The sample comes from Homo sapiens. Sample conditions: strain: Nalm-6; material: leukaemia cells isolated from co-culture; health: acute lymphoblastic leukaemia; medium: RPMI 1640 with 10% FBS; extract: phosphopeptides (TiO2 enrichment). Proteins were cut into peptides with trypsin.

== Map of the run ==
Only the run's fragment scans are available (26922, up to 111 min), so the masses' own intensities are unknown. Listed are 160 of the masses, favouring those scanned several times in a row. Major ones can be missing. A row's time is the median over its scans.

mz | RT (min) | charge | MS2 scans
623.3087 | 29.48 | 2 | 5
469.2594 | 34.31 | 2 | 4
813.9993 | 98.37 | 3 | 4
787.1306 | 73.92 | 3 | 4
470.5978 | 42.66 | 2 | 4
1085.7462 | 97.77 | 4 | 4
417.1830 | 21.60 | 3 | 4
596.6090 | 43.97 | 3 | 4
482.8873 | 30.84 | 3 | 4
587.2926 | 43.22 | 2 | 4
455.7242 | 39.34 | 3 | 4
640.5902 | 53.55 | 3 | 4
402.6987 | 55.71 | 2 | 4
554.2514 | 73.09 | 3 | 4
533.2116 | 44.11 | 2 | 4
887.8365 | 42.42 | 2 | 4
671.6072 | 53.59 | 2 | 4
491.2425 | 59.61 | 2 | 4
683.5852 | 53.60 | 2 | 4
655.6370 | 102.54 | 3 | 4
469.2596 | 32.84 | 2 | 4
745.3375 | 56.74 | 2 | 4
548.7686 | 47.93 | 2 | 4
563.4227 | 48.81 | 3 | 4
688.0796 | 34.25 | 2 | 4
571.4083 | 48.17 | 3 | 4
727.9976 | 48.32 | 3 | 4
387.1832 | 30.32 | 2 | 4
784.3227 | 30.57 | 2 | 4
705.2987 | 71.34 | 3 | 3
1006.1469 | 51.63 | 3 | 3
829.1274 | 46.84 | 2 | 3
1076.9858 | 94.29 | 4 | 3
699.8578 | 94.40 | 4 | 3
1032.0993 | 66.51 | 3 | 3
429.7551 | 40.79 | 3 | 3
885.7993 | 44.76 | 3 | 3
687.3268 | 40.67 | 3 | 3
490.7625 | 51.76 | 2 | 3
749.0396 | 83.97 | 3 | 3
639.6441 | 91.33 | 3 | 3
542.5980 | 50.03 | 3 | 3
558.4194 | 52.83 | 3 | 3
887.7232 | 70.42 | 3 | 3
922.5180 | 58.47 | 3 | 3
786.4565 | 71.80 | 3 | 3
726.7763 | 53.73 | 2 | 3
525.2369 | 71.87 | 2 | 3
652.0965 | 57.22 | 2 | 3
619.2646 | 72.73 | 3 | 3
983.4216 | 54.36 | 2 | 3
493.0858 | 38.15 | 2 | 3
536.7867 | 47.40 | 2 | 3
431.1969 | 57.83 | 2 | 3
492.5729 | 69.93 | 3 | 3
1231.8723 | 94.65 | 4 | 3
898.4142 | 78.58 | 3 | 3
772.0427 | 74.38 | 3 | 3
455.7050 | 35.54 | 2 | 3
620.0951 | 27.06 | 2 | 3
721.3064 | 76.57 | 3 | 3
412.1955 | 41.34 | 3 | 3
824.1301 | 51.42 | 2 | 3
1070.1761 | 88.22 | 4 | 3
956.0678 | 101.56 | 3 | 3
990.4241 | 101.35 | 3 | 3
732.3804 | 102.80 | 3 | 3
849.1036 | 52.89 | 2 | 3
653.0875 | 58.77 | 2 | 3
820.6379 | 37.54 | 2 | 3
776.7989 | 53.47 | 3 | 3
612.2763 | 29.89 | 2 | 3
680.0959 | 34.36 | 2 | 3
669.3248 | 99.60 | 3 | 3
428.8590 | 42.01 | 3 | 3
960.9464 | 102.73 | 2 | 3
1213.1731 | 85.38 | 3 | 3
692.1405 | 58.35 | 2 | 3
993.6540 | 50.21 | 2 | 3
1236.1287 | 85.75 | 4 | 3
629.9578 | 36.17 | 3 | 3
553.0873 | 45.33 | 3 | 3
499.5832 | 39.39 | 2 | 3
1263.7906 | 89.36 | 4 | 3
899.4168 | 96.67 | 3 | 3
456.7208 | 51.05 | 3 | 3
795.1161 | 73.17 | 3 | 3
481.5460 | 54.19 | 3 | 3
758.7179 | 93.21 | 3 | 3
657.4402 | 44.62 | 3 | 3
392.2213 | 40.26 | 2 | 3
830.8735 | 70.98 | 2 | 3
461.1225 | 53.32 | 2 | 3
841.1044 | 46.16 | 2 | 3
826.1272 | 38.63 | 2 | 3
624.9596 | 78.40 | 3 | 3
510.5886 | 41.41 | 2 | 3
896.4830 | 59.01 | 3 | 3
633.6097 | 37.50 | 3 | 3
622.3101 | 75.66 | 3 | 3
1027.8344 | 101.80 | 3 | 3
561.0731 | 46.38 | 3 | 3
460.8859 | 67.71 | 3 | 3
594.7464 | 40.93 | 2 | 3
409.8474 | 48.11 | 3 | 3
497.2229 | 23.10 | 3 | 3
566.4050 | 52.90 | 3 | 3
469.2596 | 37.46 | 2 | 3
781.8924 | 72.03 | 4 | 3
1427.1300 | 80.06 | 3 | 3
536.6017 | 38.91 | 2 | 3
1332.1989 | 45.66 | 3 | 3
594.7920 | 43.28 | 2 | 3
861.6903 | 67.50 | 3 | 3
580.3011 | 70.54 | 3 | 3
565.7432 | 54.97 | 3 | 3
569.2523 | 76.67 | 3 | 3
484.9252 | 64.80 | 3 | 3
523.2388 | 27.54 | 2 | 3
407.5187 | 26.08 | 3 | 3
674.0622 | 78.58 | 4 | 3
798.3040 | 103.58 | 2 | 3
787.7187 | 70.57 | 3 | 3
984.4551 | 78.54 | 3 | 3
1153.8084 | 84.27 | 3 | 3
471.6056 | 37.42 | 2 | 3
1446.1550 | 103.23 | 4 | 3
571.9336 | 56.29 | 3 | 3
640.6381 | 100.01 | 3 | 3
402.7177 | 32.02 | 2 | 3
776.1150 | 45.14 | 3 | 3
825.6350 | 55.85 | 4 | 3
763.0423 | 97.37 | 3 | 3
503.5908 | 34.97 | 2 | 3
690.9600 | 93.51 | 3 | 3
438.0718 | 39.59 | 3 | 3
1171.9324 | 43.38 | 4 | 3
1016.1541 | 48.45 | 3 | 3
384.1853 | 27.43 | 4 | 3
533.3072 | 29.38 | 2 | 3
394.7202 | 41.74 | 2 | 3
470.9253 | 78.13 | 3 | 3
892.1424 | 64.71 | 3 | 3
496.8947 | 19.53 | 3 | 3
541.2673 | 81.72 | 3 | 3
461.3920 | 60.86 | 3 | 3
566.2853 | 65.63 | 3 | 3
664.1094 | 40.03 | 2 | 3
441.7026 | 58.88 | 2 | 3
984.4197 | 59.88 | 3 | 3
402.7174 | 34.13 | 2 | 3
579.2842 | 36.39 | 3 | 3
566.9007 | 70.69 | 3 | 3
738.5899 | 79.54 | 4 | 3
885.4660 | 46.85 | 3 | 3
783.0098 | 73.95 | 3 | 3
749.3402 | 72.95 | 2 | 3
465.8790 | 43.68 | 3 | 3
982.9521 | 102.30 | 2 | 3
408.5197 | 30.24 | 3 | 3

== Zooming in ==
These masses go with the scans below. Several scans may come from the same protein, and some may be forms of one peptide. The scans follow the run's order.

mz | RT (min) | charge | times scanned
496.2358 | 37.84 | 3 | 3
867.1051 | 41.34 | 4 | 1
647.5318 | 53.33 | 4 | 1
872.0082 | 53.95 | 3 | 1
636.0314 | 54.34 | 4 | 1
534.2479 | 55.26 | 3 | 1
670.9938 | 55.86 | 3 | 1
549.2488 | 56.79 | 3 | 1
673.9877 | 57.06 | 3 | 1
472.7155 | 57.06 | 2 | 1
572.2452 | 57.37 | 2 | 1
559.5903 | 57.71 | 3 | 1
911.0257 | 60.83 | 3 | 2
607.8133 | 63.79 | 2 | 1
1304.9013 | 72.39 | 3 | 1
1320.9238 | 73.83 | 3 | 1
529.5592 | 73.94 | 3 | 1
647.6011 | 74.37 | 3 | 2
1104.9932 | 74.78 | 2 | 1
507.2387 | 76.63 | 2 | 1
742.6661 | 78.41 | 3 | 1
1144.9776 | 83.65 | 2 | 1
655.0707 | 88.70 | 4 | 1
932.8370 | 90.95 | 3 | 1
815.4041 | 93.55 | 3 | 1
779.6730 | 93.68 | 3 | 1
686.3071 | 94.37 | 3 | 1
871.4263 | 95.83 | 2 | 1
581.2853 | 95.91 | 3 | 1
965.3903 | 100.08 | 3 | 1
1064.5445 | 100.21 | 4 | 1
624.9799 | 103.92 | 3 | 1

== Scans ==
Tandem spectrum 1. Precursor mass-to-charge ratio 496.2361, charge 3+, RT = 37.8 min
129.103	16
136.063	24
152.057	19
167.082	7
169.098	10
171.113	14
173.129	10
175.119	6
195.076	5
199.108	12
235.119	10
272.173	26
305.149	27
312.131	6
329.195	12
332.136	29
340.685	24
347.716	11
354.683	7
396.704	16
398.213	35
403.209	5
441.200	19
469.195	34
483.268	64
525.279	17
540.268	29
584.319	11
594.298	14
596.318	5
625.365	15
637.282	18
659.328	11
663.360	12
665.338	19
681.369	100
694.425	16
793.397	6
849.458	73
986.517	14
Top candidate: VS(ph)PHHPAPTPNPR (almost certain)
Peak labels:
175.12 → y1
272.17 → y2
483.27 → y4
584.32 → y5
681.37 → y6
849.46 → y8
986.52 → y9
663.36 → y6-18
169.10 → b2-98
403.21 → b4-98
540.27 → b5-98
354.68 → b7-98(2+)
171.11 → int(PT-28)
199.11 → int(PT)
235.12 → int(PH)

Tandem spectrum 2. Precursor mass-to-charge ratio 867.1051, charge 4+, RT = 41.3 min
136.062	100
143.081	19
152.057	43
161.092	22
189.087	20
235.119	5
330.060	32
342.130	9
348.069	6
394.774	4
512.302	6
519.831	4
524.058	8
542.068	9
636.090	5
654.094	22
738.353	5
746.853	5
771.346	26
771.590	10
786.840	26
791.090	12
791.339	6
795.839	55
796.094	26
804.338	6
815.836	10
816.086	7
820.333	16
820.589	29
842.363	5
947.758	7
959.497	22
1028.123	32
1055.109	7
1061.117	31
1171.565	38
Top candidate: STPEDHRNS(ph)STETDQQPHS(ph)PDSSSSVHSIR (less likely); else STPEDHRNSS(ph)TETDQQPHS(ph)PDSSSSVHSIR (less likely); else STPEDHRNSST(ph)ETDQQPHS(ph)PDSSSSVHSIR (less likely); else STPEDHRNSSTET(ph)DQQPHS(ph)PDSSSSVHSIR (less likely)
Peak labels for the leading candidate:
512.30 → y4
959.50 → y9
1171.57 → y11
786.84 → y14(2+)
189.09 → b2
842.36 → y15-17(2+)
161.09 → a2
342.13 → int(PED)

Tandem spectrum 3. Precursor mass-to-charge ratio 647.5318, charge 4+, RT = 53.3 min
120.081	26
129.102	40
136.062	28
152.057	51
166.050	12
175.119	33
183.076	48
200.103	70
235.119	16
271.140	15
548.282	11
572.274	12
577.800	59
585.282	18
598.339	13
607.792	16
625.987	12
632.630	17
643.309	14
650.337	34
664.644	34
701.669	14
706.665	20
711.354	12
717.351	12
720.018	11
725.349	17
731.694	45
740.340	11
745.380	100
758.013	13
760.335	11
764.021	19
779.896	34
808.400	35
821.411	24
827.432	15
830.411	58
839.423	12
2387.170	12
Top candidate: AQATGS(ph)PHTS(ph)PTHGGGRPMPMPVR (more likely than not); else AQAT(ph)GSPHTS(ph)PTHGGGRPMPMPVR (less likely)
Peak labels for the leading candidate:
175.12 → y1
827.43 → y7
577.80 → y11(2+)
745.38 → y14(2+)
664.64 → y18(3+)
200.10 → b2
271.14 → b3
779.90 → y15-98(2+)
830.41 → y16-98(2+)
183.08 → b2-17
235.12 → int(PH)

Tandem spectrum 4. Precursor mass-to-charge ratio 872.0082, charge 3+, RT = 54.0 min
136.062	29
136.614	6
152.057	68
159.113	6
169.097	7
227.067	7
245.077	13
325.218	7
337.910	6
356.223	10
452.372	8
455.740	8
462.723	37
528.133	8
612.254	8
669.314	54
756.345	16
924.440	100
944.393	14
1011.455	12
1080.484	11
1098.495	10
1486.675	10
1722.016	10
Top candidate: VSTGDTS(ph)PC(cam)GTEEDSSPASPMHER (about even); else VS(ph)TGDTSPC(cam)GTEEDSSPASPMHER (less likely); else VSTGDTSPC(cam)GTEEDSS(ph)PASPMHER (less likely); else VSTGDT(ph)SPC(cam)GTEEDSSPASPMHER (less likely)
Peak labels for the leading candidate:
669.31 → y5
756.35 → y6
924.44 → y8
462.72 → y8(2+)
1011.46 → y9
1098.50 → y10
1080.48 → y10-18
169.10 → b2-18
944.39 → b10-98
159.11 → a2
227.07 → int(ED-18)
245.08 → int(ED)

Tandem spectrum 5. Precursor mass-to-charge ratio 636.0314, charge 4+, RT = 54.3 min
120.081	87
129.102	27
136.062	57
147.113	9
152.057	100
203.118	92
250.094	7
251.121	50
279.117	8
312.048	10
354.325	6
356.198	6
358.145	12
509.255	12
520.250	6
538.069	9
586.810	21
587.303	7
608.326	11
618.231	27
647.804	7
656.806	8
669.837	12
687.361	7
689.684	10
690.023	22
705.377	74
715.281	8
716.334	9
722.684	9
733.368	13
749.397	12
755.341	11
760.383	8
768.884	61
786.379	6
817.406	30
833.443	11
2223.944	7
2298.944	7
Top candidate: FMEQSRS(ph)PSVS(ph)PSKQPVSTSSK (less likely); else FMEQSRS(ph)PSVSPS(ph)KQPVSTSSK (less likely); else FMEQS(ph)RSPSVS(ph)PSKQPVSTSSK (less likely); else FMEQSRSPSVS(ph)PS(ph)KQPVSTSSK (less likely)
Peak labels for the leading candidate:
147.11 → y1
509.26 → y5
608.33 → y6
705.38 → y7
833.44 → y8
656.81 → y12(2+)
279.12 → b2
129.10 → y1-18
687.36 → y7-18
647.80 → y12-18(2+)
749.40 → y15-98(2+)
251.12 → a2
120.08 → imm. F

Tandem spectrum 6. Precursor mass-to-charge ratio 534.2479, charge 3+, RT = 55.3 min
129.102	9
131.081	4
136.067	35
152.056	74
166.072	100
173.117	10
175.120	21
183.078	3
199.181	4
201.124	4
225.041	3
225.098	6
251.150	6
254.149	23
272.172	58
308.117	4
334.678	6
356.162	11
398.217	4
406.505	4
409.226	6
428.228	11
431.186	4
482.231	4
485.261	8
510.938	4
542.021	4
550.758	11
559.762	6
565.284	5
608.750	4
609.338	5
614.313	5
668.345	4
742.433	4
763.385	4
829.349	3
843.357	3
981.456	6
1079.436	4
Top candidate: ASLLHSMPTHSS(ph)PR (highly likely); else ASLLHSMPTHS(ph)SPR (less likely)
Peak labels for the leading candidate:
175.12 → y1
272.17 → y2
431.19 → y7(2+)
1079.44 → y9
608.75 → y10(2+)
609.34 → b6
428.23 → y4-98
565.28 → y5-98
763.39 → y7-98
843.36 → y7-18
981.46 → y9-98
559.76 → y10-98(2+)
254.15 → b3-18
131.08 → a2

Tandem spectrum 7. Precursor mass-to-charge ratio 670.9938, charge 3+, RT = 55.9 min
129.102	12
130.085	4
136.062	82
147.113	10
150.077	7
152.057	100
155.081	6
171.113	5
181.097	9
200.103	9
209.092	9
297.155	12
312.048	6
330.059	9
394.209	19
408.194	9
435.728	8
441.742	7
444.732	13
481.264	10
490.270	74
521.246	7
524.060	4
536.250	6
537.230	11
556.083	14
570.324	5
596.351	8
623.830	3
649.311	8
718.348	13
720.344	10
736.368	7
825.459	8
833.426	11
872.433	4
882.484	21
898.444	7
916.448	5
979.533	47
Top candidate: QPAQELS(ph)PTPGGTAHQALK (highly likely); else QPAQELSPT(ph)PGGTAHQALK (less likely)
Peak labels for the leading candidate:
147.11 → y1
596.35 → y5
825.46 → y8
882.48 → y9
441.74 → y9(2+)
979.53 → y10
490.27 → y10(2+)
297.16 → b3
129.10 → y1-18
130.09 → y1-17
481.26 → y10-18(2+)
623.83 → y13-98(2+)
209.09 → b2-17
536.25 → b5-18
537.23 → b5-17
736.37 → b7-98
155.08 → int(PG)
200.10 → int(AQ)
521.25 → int(PGGTAH)

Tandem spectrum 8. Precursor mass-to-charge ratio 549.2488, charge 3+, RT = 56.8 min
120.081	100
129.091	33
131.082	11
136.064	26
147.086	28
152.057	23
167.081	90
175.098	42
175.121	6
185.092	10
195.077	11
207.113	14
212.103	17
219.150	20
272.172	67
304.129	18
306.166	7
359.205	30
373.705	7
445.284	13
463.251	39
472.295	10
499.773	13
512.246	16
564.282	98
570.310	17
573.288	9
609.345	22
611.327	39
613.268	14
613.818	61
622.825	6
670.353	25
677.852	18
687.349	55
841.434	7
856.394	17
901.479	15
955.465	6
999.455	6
Top candidate: SSFVSDNSLNRS(ph)PR (about even); else SSFVSDNS(ph)LNRSPR (about even)
Peak labels for the leading candidate:
175.12 → y1
272.17 → y2
512.25 → y8(2+)
613.27 → y10(2+)
611.33 → y5-98
463.25 → y8-98(2+)
564.28 → y10-98(2+)
613.82 → y11-98(2+)
687.35 → y12-98(2+)
304.13 → b3-18
120.08 → imm. F

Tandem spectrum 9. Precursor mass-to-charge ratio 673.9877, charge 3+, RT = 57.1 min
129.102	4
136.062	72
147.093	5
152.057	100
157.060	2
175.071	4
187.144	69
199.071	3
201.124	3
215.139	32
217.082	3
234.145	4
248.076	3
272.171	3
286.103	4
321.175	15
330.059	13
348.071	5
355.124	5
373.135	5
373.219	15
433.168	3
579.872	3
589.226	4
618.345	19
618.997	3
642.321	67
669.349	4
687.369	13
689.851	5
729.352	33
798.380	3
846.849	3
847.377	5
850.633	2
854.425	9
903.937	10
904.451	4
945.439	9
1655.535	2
Top candidate: TLLSESSSQSSKS(ph)PSLSSK (more likely than not)
Peak labels:
234.15 → y2
321.18 → y3
618.35 → y6
215.14 → b2
129.10 → y1-18
687.37 → y7-98
689.85 → y14-98(2+)
854.43 → y17-98(2+)
187.14 → a2

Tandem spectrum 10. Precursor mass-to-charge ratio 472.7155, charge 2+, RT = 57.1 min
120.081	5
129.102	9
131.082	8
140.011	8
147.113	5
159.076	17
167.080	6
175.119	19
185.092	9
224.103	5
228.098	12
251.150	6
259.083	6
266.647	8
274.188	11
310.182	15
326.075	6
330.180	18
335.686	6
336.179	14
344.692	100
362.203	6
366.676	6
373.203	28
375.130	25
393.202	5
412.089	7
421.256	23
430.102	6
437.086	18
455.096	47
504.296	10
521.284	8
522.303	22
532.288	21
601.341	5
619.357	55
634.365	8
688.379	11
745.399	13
Top candidate: TGS(ph)PTFVR (almost certain)
Peak labels:
175.12 → y1
274.19 → y2
421.26 → y3
522.30 → y4
619.36 → y5
310.18 → y5(2+)
159.08 → b2
326.08 → b3
504.30 → y4-18
601.34 → y5-18
688.38 → y6-98
344.69 → y6-98(2+)
745.40 → y7-98
373.20 → y7-98(2+)
228.10 → b3-98
131.08 → a2
120.08 → imm. F

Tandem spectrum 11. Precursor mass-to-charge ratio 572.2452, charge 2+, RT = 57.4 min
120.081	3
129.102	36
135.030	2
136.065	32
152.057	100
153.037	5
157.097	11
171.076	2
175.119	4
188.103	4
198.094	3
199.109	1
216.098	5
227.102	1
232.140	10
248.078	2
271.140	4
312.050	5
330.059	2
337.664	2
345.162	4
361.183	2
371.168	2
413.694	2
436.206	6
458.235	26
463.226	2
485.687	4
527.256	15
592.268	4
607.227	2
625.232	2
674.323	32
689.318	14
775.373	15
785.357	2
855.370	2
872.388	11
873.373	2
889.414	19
Top candidate: GVNTFS(ph)PEGR (almost certain)
Peak labels:
175.12 → y1
232.14 → y2
361.18 → y3
458.24 → y4
625.23 → y5
157.10 → b2
271.14 → b3
527.26 → y5-98
607.23 → y5-18
674.32 → y6-98
337.66 → y6-98(2+)
775.37 → y7-98
889.41 → y8-98
485.69 → y8-17(2+)
129.10 → a2
188.10 → int(NT-28)
199.11 → int(PE-28)
216.10 → int(NT)
227.10 → int(PE)
120.08 → imm. F

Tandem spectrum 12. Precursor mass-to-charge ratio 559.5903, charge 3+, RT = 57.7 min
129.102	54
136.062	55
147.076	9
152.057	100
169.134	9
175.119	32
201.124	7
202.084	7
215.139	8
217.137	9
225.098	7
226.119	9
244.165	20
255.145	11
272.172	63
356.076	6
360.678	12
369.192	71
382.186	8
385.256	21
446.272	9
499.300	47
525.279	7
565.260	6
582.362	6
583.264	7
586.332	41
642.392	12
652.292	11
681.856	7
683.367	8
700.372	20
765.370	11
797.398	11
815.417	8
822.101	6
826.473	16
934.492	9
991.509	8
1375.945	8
Top candidate: LMHSNS(ph)LNNSNIPR (highly likely); else LMHS(ph)NSLNNSNIPR (less likely)
Peak labels for the leading candidate:
175.12 → y1
272.17 → y2
385.26 → y3
499.30 → y4
586.33 → y5
700.37 → y6
382.19 → b3
583.26 → b5
255.15 → y2-17
797.40 → y7-17
565.26 → b5-18
652.29 → b6-98
765.37 → b7-98
217.14 → a2

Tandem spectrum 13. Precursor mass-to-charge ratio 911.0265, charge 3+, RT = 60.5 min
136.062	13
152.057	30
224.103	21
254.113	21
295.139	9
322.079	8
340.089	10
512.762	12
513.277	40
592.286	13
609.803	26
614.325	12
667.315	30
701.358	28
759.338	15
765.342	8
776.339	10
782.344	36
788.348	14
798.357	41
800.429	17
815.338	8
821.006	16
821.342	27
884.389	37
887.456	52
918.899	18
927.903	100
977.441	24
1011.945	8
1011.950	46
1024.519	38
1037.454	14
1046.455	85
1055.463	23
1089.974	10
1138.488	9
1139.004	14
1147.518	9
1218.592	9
Top candidate: ATS(ph)PSSS(ph)VSGDFDDGHHSVSTPGPSR (more likely than not); else AT(ph)SPSSS(ph)VSGDFDDGHHSVSTPGPSR (less likely); else ATS(ph)PSS(ph)SVSGDFDDGHHSVSTPGPSR (less likely)
Peak labels for the leading candidate:
513.28 → y5
614.33 → y6
701.36 → y7
800.43 → y8
887.46 → y9
1024.52 → y10
512.76 → y10(2+)
1218.59 → y12
609.80 → y12(2+)
667.32 → y13(2+)
798.36 → y15(2+)
884.39 → y17(2+)
927.90 → y18(2+)
977.44 → y19(2+)
340.09 → b3
918.90 → y18-18(2+)
1011.95 → y20-98(2+)
1055.46 → y21-98(2+)
1147.52 → y23-98(2+)
322.08 → b3-18

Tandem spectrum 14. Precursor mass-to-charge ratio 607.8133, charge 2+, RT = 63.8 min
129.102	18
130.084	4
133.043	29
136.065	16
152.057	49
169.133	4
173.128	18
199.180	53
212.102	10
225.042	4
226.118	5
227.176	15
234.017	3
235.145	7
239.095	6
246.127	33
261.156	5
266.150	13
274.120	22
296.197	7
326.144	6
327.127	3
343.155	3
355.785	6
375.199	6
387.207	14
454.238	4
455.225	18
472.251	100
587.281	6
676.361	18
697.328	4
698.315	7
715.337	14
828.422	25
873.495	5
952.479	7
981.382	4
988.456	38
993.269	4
Top candidate: LLC(cam)LQDPNNK (almost certain)
Peak labels:
261.16 → y2
375.20 → y3
472.25 → y4
587.28 → y5
715.34 → y6
828.42 → y7
988.46 → y8
227.18 → b2
387.21 → b3
129.10 → y1-18
130.08 → y1-17
455.23 → y4-17
697.33 → y6-18
698.32 → y6-17
199.18 → a2
212.10 → int(PN)
246.13 → int(LC(cam)-28)
274.12 → int(LC(cam))
326.14 → int(PNN)
133.04 → imm. C(cam)

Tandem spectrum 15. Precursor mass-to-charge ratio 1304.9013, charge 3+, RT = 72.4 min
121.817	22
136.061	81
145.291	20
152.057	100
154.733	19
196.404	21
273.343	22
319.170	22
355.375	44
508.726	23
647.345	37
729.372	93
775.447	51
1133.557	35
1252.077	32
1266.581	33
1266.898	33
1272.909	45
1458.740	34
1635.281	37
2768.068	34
Top candidate: EGETQGVAFEHESPADFQNSQS(ph)PVQDQDKSQLSGR (less likely); else EGETQGVAFEHES(ph)PADFQNSQSPVQDQDKSQLSGR (less likely); else EGETQGVAFEHESPADFQNS(ph)QSPVQDQDKSQLSGR (less likely); else EGET(ph)QGVAFEHESPADFQNSQSPVQDQDKSQLSGR (less likely)
Peak labels for the leading candidate:
319.17 → y3
647.35 → y6
775.45 → y7
1133.56 → y10
729.37 → y13(2+)

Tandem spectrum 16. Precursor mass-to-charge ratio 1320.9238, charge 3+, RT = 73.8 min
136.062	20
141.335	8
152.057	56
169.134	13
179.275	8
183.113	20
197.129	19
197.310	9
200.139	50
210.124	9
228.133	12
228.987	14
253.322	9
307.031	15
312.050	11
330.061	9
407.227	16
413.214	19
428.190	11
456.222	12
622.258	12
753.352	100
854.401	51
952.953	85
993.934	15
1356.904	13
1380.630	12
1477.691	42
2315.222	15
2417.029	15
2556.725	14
Top candidate: QVPVM(ox)QGTGMQGASIQGGSQPGGFS(ph)PGQNQVTPQDHEK (about even)
Peak labels:
413.21 → y3
753.35 → y6
854.40 → y7
1380.63 → y12
1477.69 → y13
228.13 → b2
952.95 → y18-98(2+)
210.12 → b2-18
407.23 → b4-17
200.14 → a2
169.13 → int(VP-28)
197.13 → int(VP)
428.19 → int(GQNQ)

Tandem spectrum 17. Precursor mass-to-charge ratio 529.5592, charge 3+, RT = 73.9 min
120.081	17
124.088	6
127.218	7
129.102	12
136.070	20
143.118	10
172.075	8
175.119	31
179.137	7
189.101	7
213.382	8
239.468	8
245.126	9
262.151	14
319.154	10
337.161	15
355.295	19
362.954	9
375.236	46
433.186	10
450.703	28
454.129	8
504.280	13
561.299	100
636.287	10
Top candidate: AQHPDYS(ph)FGELSR (more likely than not); else AQHPDY(ph)SFGELSR (less likely)
Peak labels for the leading candidate:
175.12 → y1
262.15 → y2
375.24 → y3
504.28 → y4
561.30 → y5
337.16 → b3
245.13 → y2-17
319.15 → b3-18
120.08 → imm. F

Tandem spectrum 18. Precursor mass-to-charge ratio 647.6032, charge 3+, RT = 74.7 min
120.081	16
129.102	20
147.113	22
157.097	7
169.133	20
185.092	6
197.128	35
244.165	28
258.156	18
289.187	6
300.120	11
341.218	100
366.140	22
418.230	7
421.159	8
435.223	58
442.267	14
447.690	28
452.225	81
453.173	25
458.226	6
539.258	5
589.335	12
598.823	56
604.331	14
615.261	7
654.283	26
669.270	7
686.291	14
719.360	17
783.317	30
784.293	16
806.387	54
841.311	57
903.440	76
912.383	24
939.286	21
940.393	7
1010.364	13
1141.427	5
Top candidate: (ac)-ADHSFS(ph)DGVPSDSVEAAK (highly likely)
Peak labels:
147.11 → y1
289.19 → y3
418.23 → y4
604.33 → y6
719.36 → y7
806.39 → y8
903.44 → y9
452.23 → y9(2+)
366.14 → b3
453.17 → b4
939.29 → b8
129.10 → y1-18
784.29 → b7-98
841.31 → b8-98
421.16 → b8-98(2+)
157.10 → int(GV)
169.13 → int(VP-28)
185.09 → int(PS)
197.13 → int(VP)
300.12 → int(PSD)
615.26 → int(PSDSVE)
120.08 → imm. F

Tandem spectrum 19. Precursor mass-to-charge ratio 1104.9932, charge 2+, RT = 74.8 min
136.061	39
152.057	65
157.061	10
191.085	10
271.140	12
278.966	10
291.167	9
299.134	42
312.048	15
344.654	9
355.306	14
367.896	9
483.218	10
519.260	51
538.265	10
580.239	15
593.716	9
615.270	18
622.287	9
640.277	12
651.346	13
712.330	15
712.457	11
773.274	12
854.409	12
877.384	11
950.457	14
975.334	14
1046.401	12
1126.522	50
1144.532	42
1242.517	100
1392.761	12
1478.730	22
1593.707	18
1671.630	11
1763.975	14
Top candidate: AASSPSNPAALPVASDSS(ph)PMGSK (more likely than not); else AASSPSNPAALPVASDS(ph)SPMGSK (less likely); else AASSPSNPAALPVAS(ph)DSSPMGSK (less likely)
Peak labels for the leading candidate:
291.17 → y3
519.26 → y5
975.33 → y9
1046.40 → y10
1242.52 → y12
615.27 → b7
712.33 → b8
854.41 → b10
877.38 → y9-98
1144.53 → y12-98
299.13 → b4-18
483.22 → b6-18
950.46 → b11-17
538.27 → int(PSNPAA)

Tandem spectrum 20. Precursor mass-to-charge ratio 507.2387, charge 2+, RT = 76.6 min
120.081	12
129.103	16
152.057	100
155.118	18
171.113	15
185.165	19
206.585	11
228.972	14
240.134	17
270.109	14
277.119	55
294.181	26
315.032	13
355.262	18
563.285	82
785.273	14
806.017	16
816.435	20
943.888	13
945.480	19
Top candidate: VAS(ph)LPGDFK (almost certain)
Peak labels:
294.18 → y2
563.29 → y5
171.11 → b2
129.10 → y1-18
816.44 → y8-98
240.13 → b3-98
270.11 → int(PGD)
120.08 → imm. F

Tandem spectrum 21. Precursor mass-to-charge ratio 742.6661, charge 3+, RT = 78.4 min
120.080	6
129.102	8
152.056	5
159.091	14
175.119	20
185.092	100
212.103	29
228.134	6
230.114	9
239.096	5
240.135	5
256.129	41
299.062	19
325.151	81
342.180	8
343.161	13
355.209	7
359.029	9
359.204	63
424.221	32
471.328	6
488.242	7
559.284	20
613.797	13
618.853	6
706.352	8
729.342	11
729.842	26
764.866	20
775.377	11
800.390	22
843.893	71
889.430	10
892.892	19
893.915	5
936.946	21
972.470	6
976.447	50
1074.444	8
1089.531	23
Top candidate: (ac)-AAASVSAASGSHLSNS(ph)FAEPSR (almost certain)
Peak labels:
175.12 → y1
359.20 → y3
488.24 → y4
559.28 → y5
706.35 → y6
892.89 → y17(2+)
185.09 → b2
256.13 → b3
343.16 → b4
342.18 → y3-17
775.38 → y7-98
976.45 → y9-98
1089.53 → y10-98
613.80 → y11-98(2+)
729.34 → y14-98(2+)
764.87 → y15-98(2+)
843.89 → y17-98(2+)
936.95 → y19-98(2+)
972.47 → y20-98(2+)
325.15 → b4-18
424.22 → b5-18
228.13 → a3
212.10 → int(AAS-18)
230.11 → int(AAS)
120.08 → imm. F

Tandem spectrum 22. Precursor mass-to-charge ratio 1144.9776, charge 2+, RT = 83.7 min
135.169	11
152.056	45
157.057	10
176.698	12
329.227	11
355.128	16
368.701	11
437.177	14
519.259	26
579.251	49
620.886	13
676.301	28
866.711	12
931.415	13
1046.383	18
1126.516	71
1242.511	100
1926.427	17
Top candidate: AASS(ph)PSNPAALPVASDSS(ph)PMGSK (less likely); else AASSPS(ph)NPAALPVASDSS(ph)PMGSK (less likely); else AASS(ph)PSNPAALPVASDS(ph)SPMGSK (less likely); else AAS(ph)SPSNPAALPVASDSS(ph)PMGSK (less likely)
Peak labels for the leading candidate:
519.26 → y5
1046.38 → y10
1242.51 → y12

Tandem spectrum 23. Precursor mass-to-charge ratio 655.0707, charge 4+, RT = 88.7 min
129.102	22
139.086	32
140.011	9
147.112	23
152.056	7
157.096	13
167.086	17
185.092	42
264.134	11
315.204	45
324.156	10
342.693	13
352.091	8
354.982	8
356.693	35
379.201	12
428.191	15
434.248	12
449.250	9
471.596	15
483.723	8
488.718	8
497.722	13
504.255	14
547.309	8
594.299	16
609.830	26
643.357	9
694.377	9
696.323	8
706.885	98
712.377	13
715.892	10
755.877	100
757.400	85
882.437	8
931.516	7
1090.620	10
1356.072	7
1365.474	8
Top candidate: SPS(ph)PPLPTHIPPEPPRT(ph)PPFPAK (more likely than not); else S(ph)PSPPLPTHIPPEPPRT(ph)PPFPAK (less likely)
Peak labels for the leading candidate:
147.11 → y1
315.20 → y3
594.30 → y10(2+)
755.88 → y13(2+)
504.26 → y13(3+)
185.09 → b2
352.09 → b3
497.72 → b9(2+)
129.10 → y1-18
609.83 → y11-98(2+)
706.89 → y13-98(2+)
488.72 → b9-18(2+)
882.44 → b16-17(2+)
157.10 → a2
324.16 → int(PPE)
449.25 → int(LPTH)
643.36 → int(PPLPTH)

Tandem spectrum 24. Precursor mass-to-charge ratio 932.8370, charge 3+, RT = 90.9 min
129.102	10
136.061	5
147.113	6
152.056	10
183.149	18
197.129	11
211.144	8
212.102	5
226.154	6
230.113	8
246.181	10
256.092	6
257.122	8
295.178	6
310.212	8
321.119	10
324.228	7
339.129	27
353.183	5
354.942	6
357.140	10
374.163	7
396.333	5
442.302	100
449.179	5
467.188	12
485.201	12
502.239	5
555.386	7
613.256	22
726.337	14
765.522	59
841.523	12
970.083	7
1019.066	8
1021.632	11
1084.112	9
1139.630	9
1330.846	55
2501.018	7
Top candidate: EGSTQQLQTTS(ph)PKPLVQQPILPVVK (more likely than not); else EGSTQQLQTT(ph)SPKPLVQQPILPVVK (less likely); else EGSTQQLQT(ph)TSPKPLVQQPILPVVK (less likely)
Peak labels for the leading candidate:
147.11 → y1
246.18 → y2
442.30 → y4
555.39 → y5
765.52 → y7
1021.63 → y9
1330.85 → y12
129.10 → y1-18
256.09 → b3-18
357.14 → b4-18
485.20 → b5-18
613.26 → b6-18
726.34 → b7-18
183.15 → int(PL-28)
197.13 → int(PV)
211.14 → int(PL)
212.10 → int(TQ-18)
226.15 → int(PK)
230.11 → int(TQ)
257.12 → int(QQ)
310.21 → int(PLV)
324.23 → int(PIL)

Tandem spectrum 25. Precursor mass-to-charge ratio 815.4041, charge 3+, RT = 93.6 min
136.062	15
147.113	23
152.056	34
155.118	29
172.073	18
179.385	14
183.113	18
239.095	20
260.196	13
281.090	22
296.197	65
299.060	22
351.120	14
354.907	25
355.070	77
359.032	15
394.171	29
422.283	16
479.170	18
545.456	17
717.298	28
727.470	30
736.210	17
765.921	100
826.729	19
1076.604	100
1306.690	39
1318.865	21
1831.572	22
Top candidate: S(ph)ILLGSGDSEVTEPDHPVLASIK (highly likely)
Peak labels:
147.11 → y1
260.20 → y2
727.47 → y7
1076.60 → y10
1306.69 → y12
281.09 → b2
394.17 → b3
183.11 → b2-98
296.20 → b3-98

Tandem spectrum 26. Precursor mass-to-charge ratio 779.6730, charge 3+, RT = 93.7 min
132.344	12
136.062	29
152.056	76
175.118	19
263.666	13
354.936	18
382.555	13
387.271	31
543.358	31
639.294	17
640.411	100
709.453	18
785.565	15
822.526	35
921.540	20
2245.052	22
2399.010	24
Top candidate: SPSDEGPGSMGDDGQLS(ph)PGVLVR (about even)
Peak labels:
175.12 → y1
387.27 → y3
543.36 → y5
640.41 → y6
822.53 → y8-98

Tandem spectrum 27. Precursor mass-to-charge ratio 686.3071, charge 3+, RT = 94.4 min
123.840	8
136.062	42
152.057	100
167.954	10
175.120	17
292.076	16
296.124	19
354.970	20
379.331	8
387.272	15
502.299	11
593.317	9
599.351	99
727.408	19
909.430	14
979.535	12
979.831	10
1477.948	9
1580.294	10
Top candidate: TC(cam)LS(ph)PGSSEMSLQPDLVR (less likely); else TC(cam)LSPGSSEMS(ph)LQPDLVR (less likely); else T(ph)C(cam)LSPGSSEMSLQPDLVR (less likely); else TC(cam)LSPGSS(ph)EMSLQPDLVR (less likely)
Peak labels for the leading candidate:
175.12 → y1
387.27 → y3
502.30 → y4
599.35 → y5
727.41 → y6

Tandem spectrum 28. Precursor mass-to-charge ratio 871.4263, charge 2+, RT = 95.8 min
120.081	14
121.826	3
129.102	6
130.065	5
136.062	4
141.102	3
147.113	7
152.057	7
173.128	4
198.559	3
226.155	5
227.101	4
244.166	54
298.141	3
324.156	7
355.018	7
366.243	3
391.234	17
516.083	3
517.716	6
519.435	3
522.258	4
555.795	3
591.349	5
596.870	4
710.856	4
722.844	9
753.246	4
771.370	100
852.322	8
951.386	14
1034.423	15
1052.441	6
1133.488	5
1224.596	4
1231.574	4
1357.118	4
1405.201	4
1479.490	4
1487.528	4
Top candidate: VTPPEGY(ph)EVVTVFPK (almost certain)
Peak labels:
147.11 → y1
244.17 → y2
391.23 → y3
591.35 → y5
722.84 → y12(2+)
771.37 → y13(2+)
1052.44 → b9
129.10 → y1-18
226.16 → y2-18
1034.42 → b9-18
1133.49 → b10-18
173.13 → a2
227.10 → int(PE)
324.16 → int(PPE)
753.25 → int(PPEGY(ph)E)
120.08 → imm. F

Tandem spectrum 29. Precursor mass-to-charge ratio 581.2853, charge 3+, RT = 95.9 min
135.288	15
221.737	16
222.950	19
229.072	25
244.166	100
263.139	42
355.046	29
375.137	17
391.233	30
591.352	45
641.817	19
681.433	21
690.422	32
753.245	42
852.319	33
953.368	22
The same neutral mass as scan 28, in a different charge state and at about the same time. A modification may sit on another residue here, which would move the fragments between the two sites. Recurring here: that scan's y2, y3 and y5.
Top candidate: VT(ph)PPEGYEVVTVFPK (about even); else VTPPEGY(ph)EVVTVFPK (less likely)
Peak labels for the leading candidate:
244.17 → y2
391.23 → y3
591.35 → y5
690.42 → y6
953.37 → b8

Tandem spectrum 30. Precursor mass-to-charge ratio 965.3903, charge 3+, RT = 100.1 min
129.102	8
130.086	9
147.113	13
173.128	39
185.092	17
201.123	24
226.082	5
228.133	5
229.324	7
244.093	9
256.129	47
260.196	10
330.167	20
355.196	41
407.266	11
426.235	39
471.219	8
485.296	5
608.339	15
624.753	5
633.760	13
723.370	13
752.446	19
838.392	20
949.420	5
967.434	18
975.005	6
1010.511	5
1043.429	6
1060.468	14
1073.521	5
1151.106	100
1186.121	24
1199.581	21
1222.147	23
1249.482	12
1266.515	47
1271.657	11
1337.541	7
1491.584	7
Top candidate: SLEMENENLVENGADS(ph)DEDDNSFLK (almost certain)
Peak labels:
147.11 → y1
260.20 → y2
407.27 → y3
608.34 → y5
723.37 → y6
838.39 → y7
967.43 → y8
201.12 → b2
330.17 → b3
1060.47 → b9
129.10 → y1-18
130.09 → y1-17
949.42 → y8-18
1266.52 → y11-98
633.76 → y11-98(2+)
1337.54 → y12-98
1043.43 → b9-17
173.13 → a2
226.08 → int(EN-18)
228.13 → int(NL)
244.09 → int(EN)
471.22 → int(NENL)

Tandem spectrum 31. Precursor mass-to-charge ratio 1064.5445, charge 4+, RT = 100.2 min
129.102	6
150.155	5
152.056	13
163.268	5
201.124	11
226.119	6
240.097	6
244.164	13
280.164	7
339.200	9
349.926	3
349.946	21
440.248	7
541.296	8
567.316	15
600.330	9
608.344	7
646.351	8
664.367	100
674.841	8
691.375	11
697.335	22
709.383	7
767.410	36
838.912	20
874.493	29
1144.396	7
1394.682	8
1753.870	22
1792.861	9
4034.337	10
Top candidate: EVEQPRPQDSNLSLTVPAPTVAATPQLVTSSS(ph)PLPPPEPK (less likely); else EVEQPRPQDSNLS(ph)LTVPAPTVAATPQLVTSSSPLPPPEPK (less likely); else EVEQPRPQDSNLSLT(ph)VPAPTVAATPQLVTSSSPLPPPEPK (less likely)
Peak labels for the leading candidate:
244.16 → y2
567.32 → y5
664.37 → y6
874.49 → y8
1753.87 → y16
697.34 → b12(2+)
129.10 → y1-18
646.35 → y6-18
838.91 → b15-18(2+)
201.12 → a2
226.12 → int(QP)
339.20 → int(PQL)
440.25 → int(TPQL)
541.30 → int(PTVAAT)

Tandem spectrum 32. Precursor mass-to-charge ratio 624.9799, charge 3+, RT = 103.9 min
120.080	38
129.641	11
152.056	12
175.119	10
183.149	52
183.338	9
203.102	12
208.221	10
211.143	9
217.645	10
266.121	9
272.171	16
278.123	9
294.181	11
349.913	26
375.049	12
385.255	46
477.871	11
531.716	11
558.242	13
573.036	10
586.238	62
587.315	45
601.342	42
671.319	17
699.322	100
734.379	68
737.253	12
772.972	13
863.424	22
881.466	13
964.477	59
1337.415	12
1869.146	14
Top candidate: HAS(ph)PILPITEFSDIPR (almost certain)
Peak labels:
175.12 → y1
272.17 → y2
385.26 → y3
587.32 → y5
734.38 → y6
863.42 → y7
964.48 → y8
586.24 → b5
699.32 → b6
278.12 → b3-98
601.34 → b6-98
558.24 → a5
183.15 → int(PI-28)
211.14 → int(PI)
120.08 → imm. F

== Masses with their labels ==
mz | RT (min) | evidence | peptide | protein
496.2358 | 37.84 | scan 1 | VS(ph)PHHPAPTPNPR | RUNX1
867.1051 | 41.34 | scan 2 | STPEDHRNS(ph)STETDQQPHS(ph)PDSSSSVHSIR (only a guess) | JADE3, if the peptide is right
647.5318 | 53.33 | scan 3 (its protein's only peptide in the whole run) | AQATGS(ph)PHTS(ph)PTHGGGRPMPMPVR (site uncertain) | DTNB (rests on one peptide)
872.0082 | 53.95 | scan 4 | VSTGDTS(ph)PC(cam)GTEEDSSPASPMHER (only a guess) | KIAA0930, if the peptide is right
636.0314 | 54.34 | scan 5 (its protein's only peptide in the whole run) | FMEQSRS(ph)PSVS(ph)PSKQPVSTSSK (only a guess) | VPS50, if the peptide is right (rests on one peptide)
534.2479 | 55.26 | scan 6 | ASLLHSMPTHSS(ph)PR (site uncertain) | CLASP2
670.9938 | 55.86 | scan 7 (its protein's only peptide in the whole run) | QPAQELS(ph)PTPGGTAHQALK (site uncertain) | CEP131 (rests on one peptide)
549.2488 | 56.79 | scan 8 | SSFVSDNSLNRS(ph)PR (site uncertain) | ANKRD12
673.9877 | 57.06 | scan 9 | TLLSESSSQSSKS(ph)PSLSSK (uncertain) | USP24, if the peptide is right
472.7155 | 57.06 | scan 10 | TGS(ph)PTFVR | PHF8
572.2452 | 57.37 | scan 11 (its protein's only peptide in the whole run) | GVNTFS(ph)PEGR | PSMA5 (rests on one peptide)
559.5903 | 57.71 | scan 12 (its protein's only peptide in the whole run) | LMHSNS(ph)LNNSNIPR (site uncertain) | PDE4A (rests on one peptide)
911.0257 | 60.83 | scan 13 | ATS(ph)PSSS(ph)VSGDFDDGHHSVSTPGPSR (site uncertain) | PBRM1
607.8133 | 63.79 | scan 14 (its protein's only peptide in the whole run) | LLC(cam)LQDPNNK | KDM3A (rests on one peptide)
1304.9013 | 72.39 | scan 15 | EGETQGVAFEHESPADFQNSQS(ph)PVQDQDKSQLSGR (only a guess) | RBM6, if the peptide is right
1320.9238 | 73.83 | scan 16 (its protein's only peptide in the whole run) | QVPVM(ox)QGTGMQGASIQGGSQPGGFS(ph)PGQNQVTPQDHEK (uncertain) | CSTF2, if the peptide is right (rests on one peptide)
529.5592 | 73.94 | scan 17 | AQHPDYS(ph)FGELSR (site uncertain) | PBRM1
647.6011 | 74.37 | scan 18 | (ac)-ADHSFS(ph)DGVPSDSVEAAK | NAP1L4
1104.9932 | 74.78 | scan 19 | AASSPSNPAALPVASDSS(ph)PMGSK (site uncertain) | RAI1
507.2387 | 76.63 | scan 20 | VAS(ph)LPGDFK | RAI1
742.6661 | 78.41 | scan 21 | (ac)-AAASVSAASGSHLSNS(ph)FAEPSR | CEP57
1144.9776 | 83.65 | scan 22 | AASS(ph)PSNPAALPVASDSS(ph)PMGSK (only a guess) | RAI1, if the peptide is right
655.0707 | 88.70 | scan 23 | SPS(ph)PPLPTHIPPEPPRT(ph)PPFPAK (site uncertain) | PHACTR4
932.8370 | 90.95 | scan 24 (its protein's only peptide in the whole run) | EGSTQQLQTTS(ph)PKPLVQQPILPVVK (site uncertain) | RBM26 (rests on one peptide)
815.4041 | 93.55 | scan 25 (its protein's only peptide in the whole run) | S(ph)ILLGSGDSEVTEPDHPVLASIK | ZBTB2 (rests on one peptide)
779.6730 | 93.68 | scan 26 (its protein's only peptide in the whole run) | SPSDEGPGSMGDDGQLS(ph)PGVLVR (uncertain) | MAP4K1, if the peptide is right (rests on one peptide)
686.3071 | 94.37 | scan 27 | TC(cam)LS(ph)PGSSEMSLQPDLVR (site uncertain) | ANKRD12
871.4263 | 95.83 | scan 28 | VTPPEGY(ph)EVVTVFPK | PDLIM1
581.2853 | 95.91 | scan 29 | VT(ph)PPEGYEVVTVFPK (site uncertain) | PDLIM1
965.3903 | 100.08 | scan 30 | SLEMENENLVENGADS(ph)DEDDNSFLK | LIMA1
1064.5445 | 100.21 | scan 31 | EVEQPRPQDSNLSLTVPAPTVAATPQLVTSSS(ph)PLPPPEPK (only a guess) | PHF8, if the peptide is right
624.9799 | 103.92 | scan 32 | HAS(ph)PILPITEFSDIPR | TMPO

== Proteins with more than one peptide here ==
- Scans 8 and 27: 2 peptides of Ankyrin repeat domain-containing protein 12 (ANKRD12, Q6UB98). These scans cover residues 565-582 and 1178-1191 of its 2062 residues.
- Scans 13 and 17: 2 peptides of Protein polybromo-1 (PBRM1, Q86U86). These scans cover residues 8-33 and 1399-1411 of its 1689 residues.
- Scans 19 and 20: 2 peptides of Retinoic acid-induced protein 1 (RAI1, Q7Z5J4). These scans cover residues 803-811 and 1105-1127 of its 1906 residues. Scan 22 may belong here too.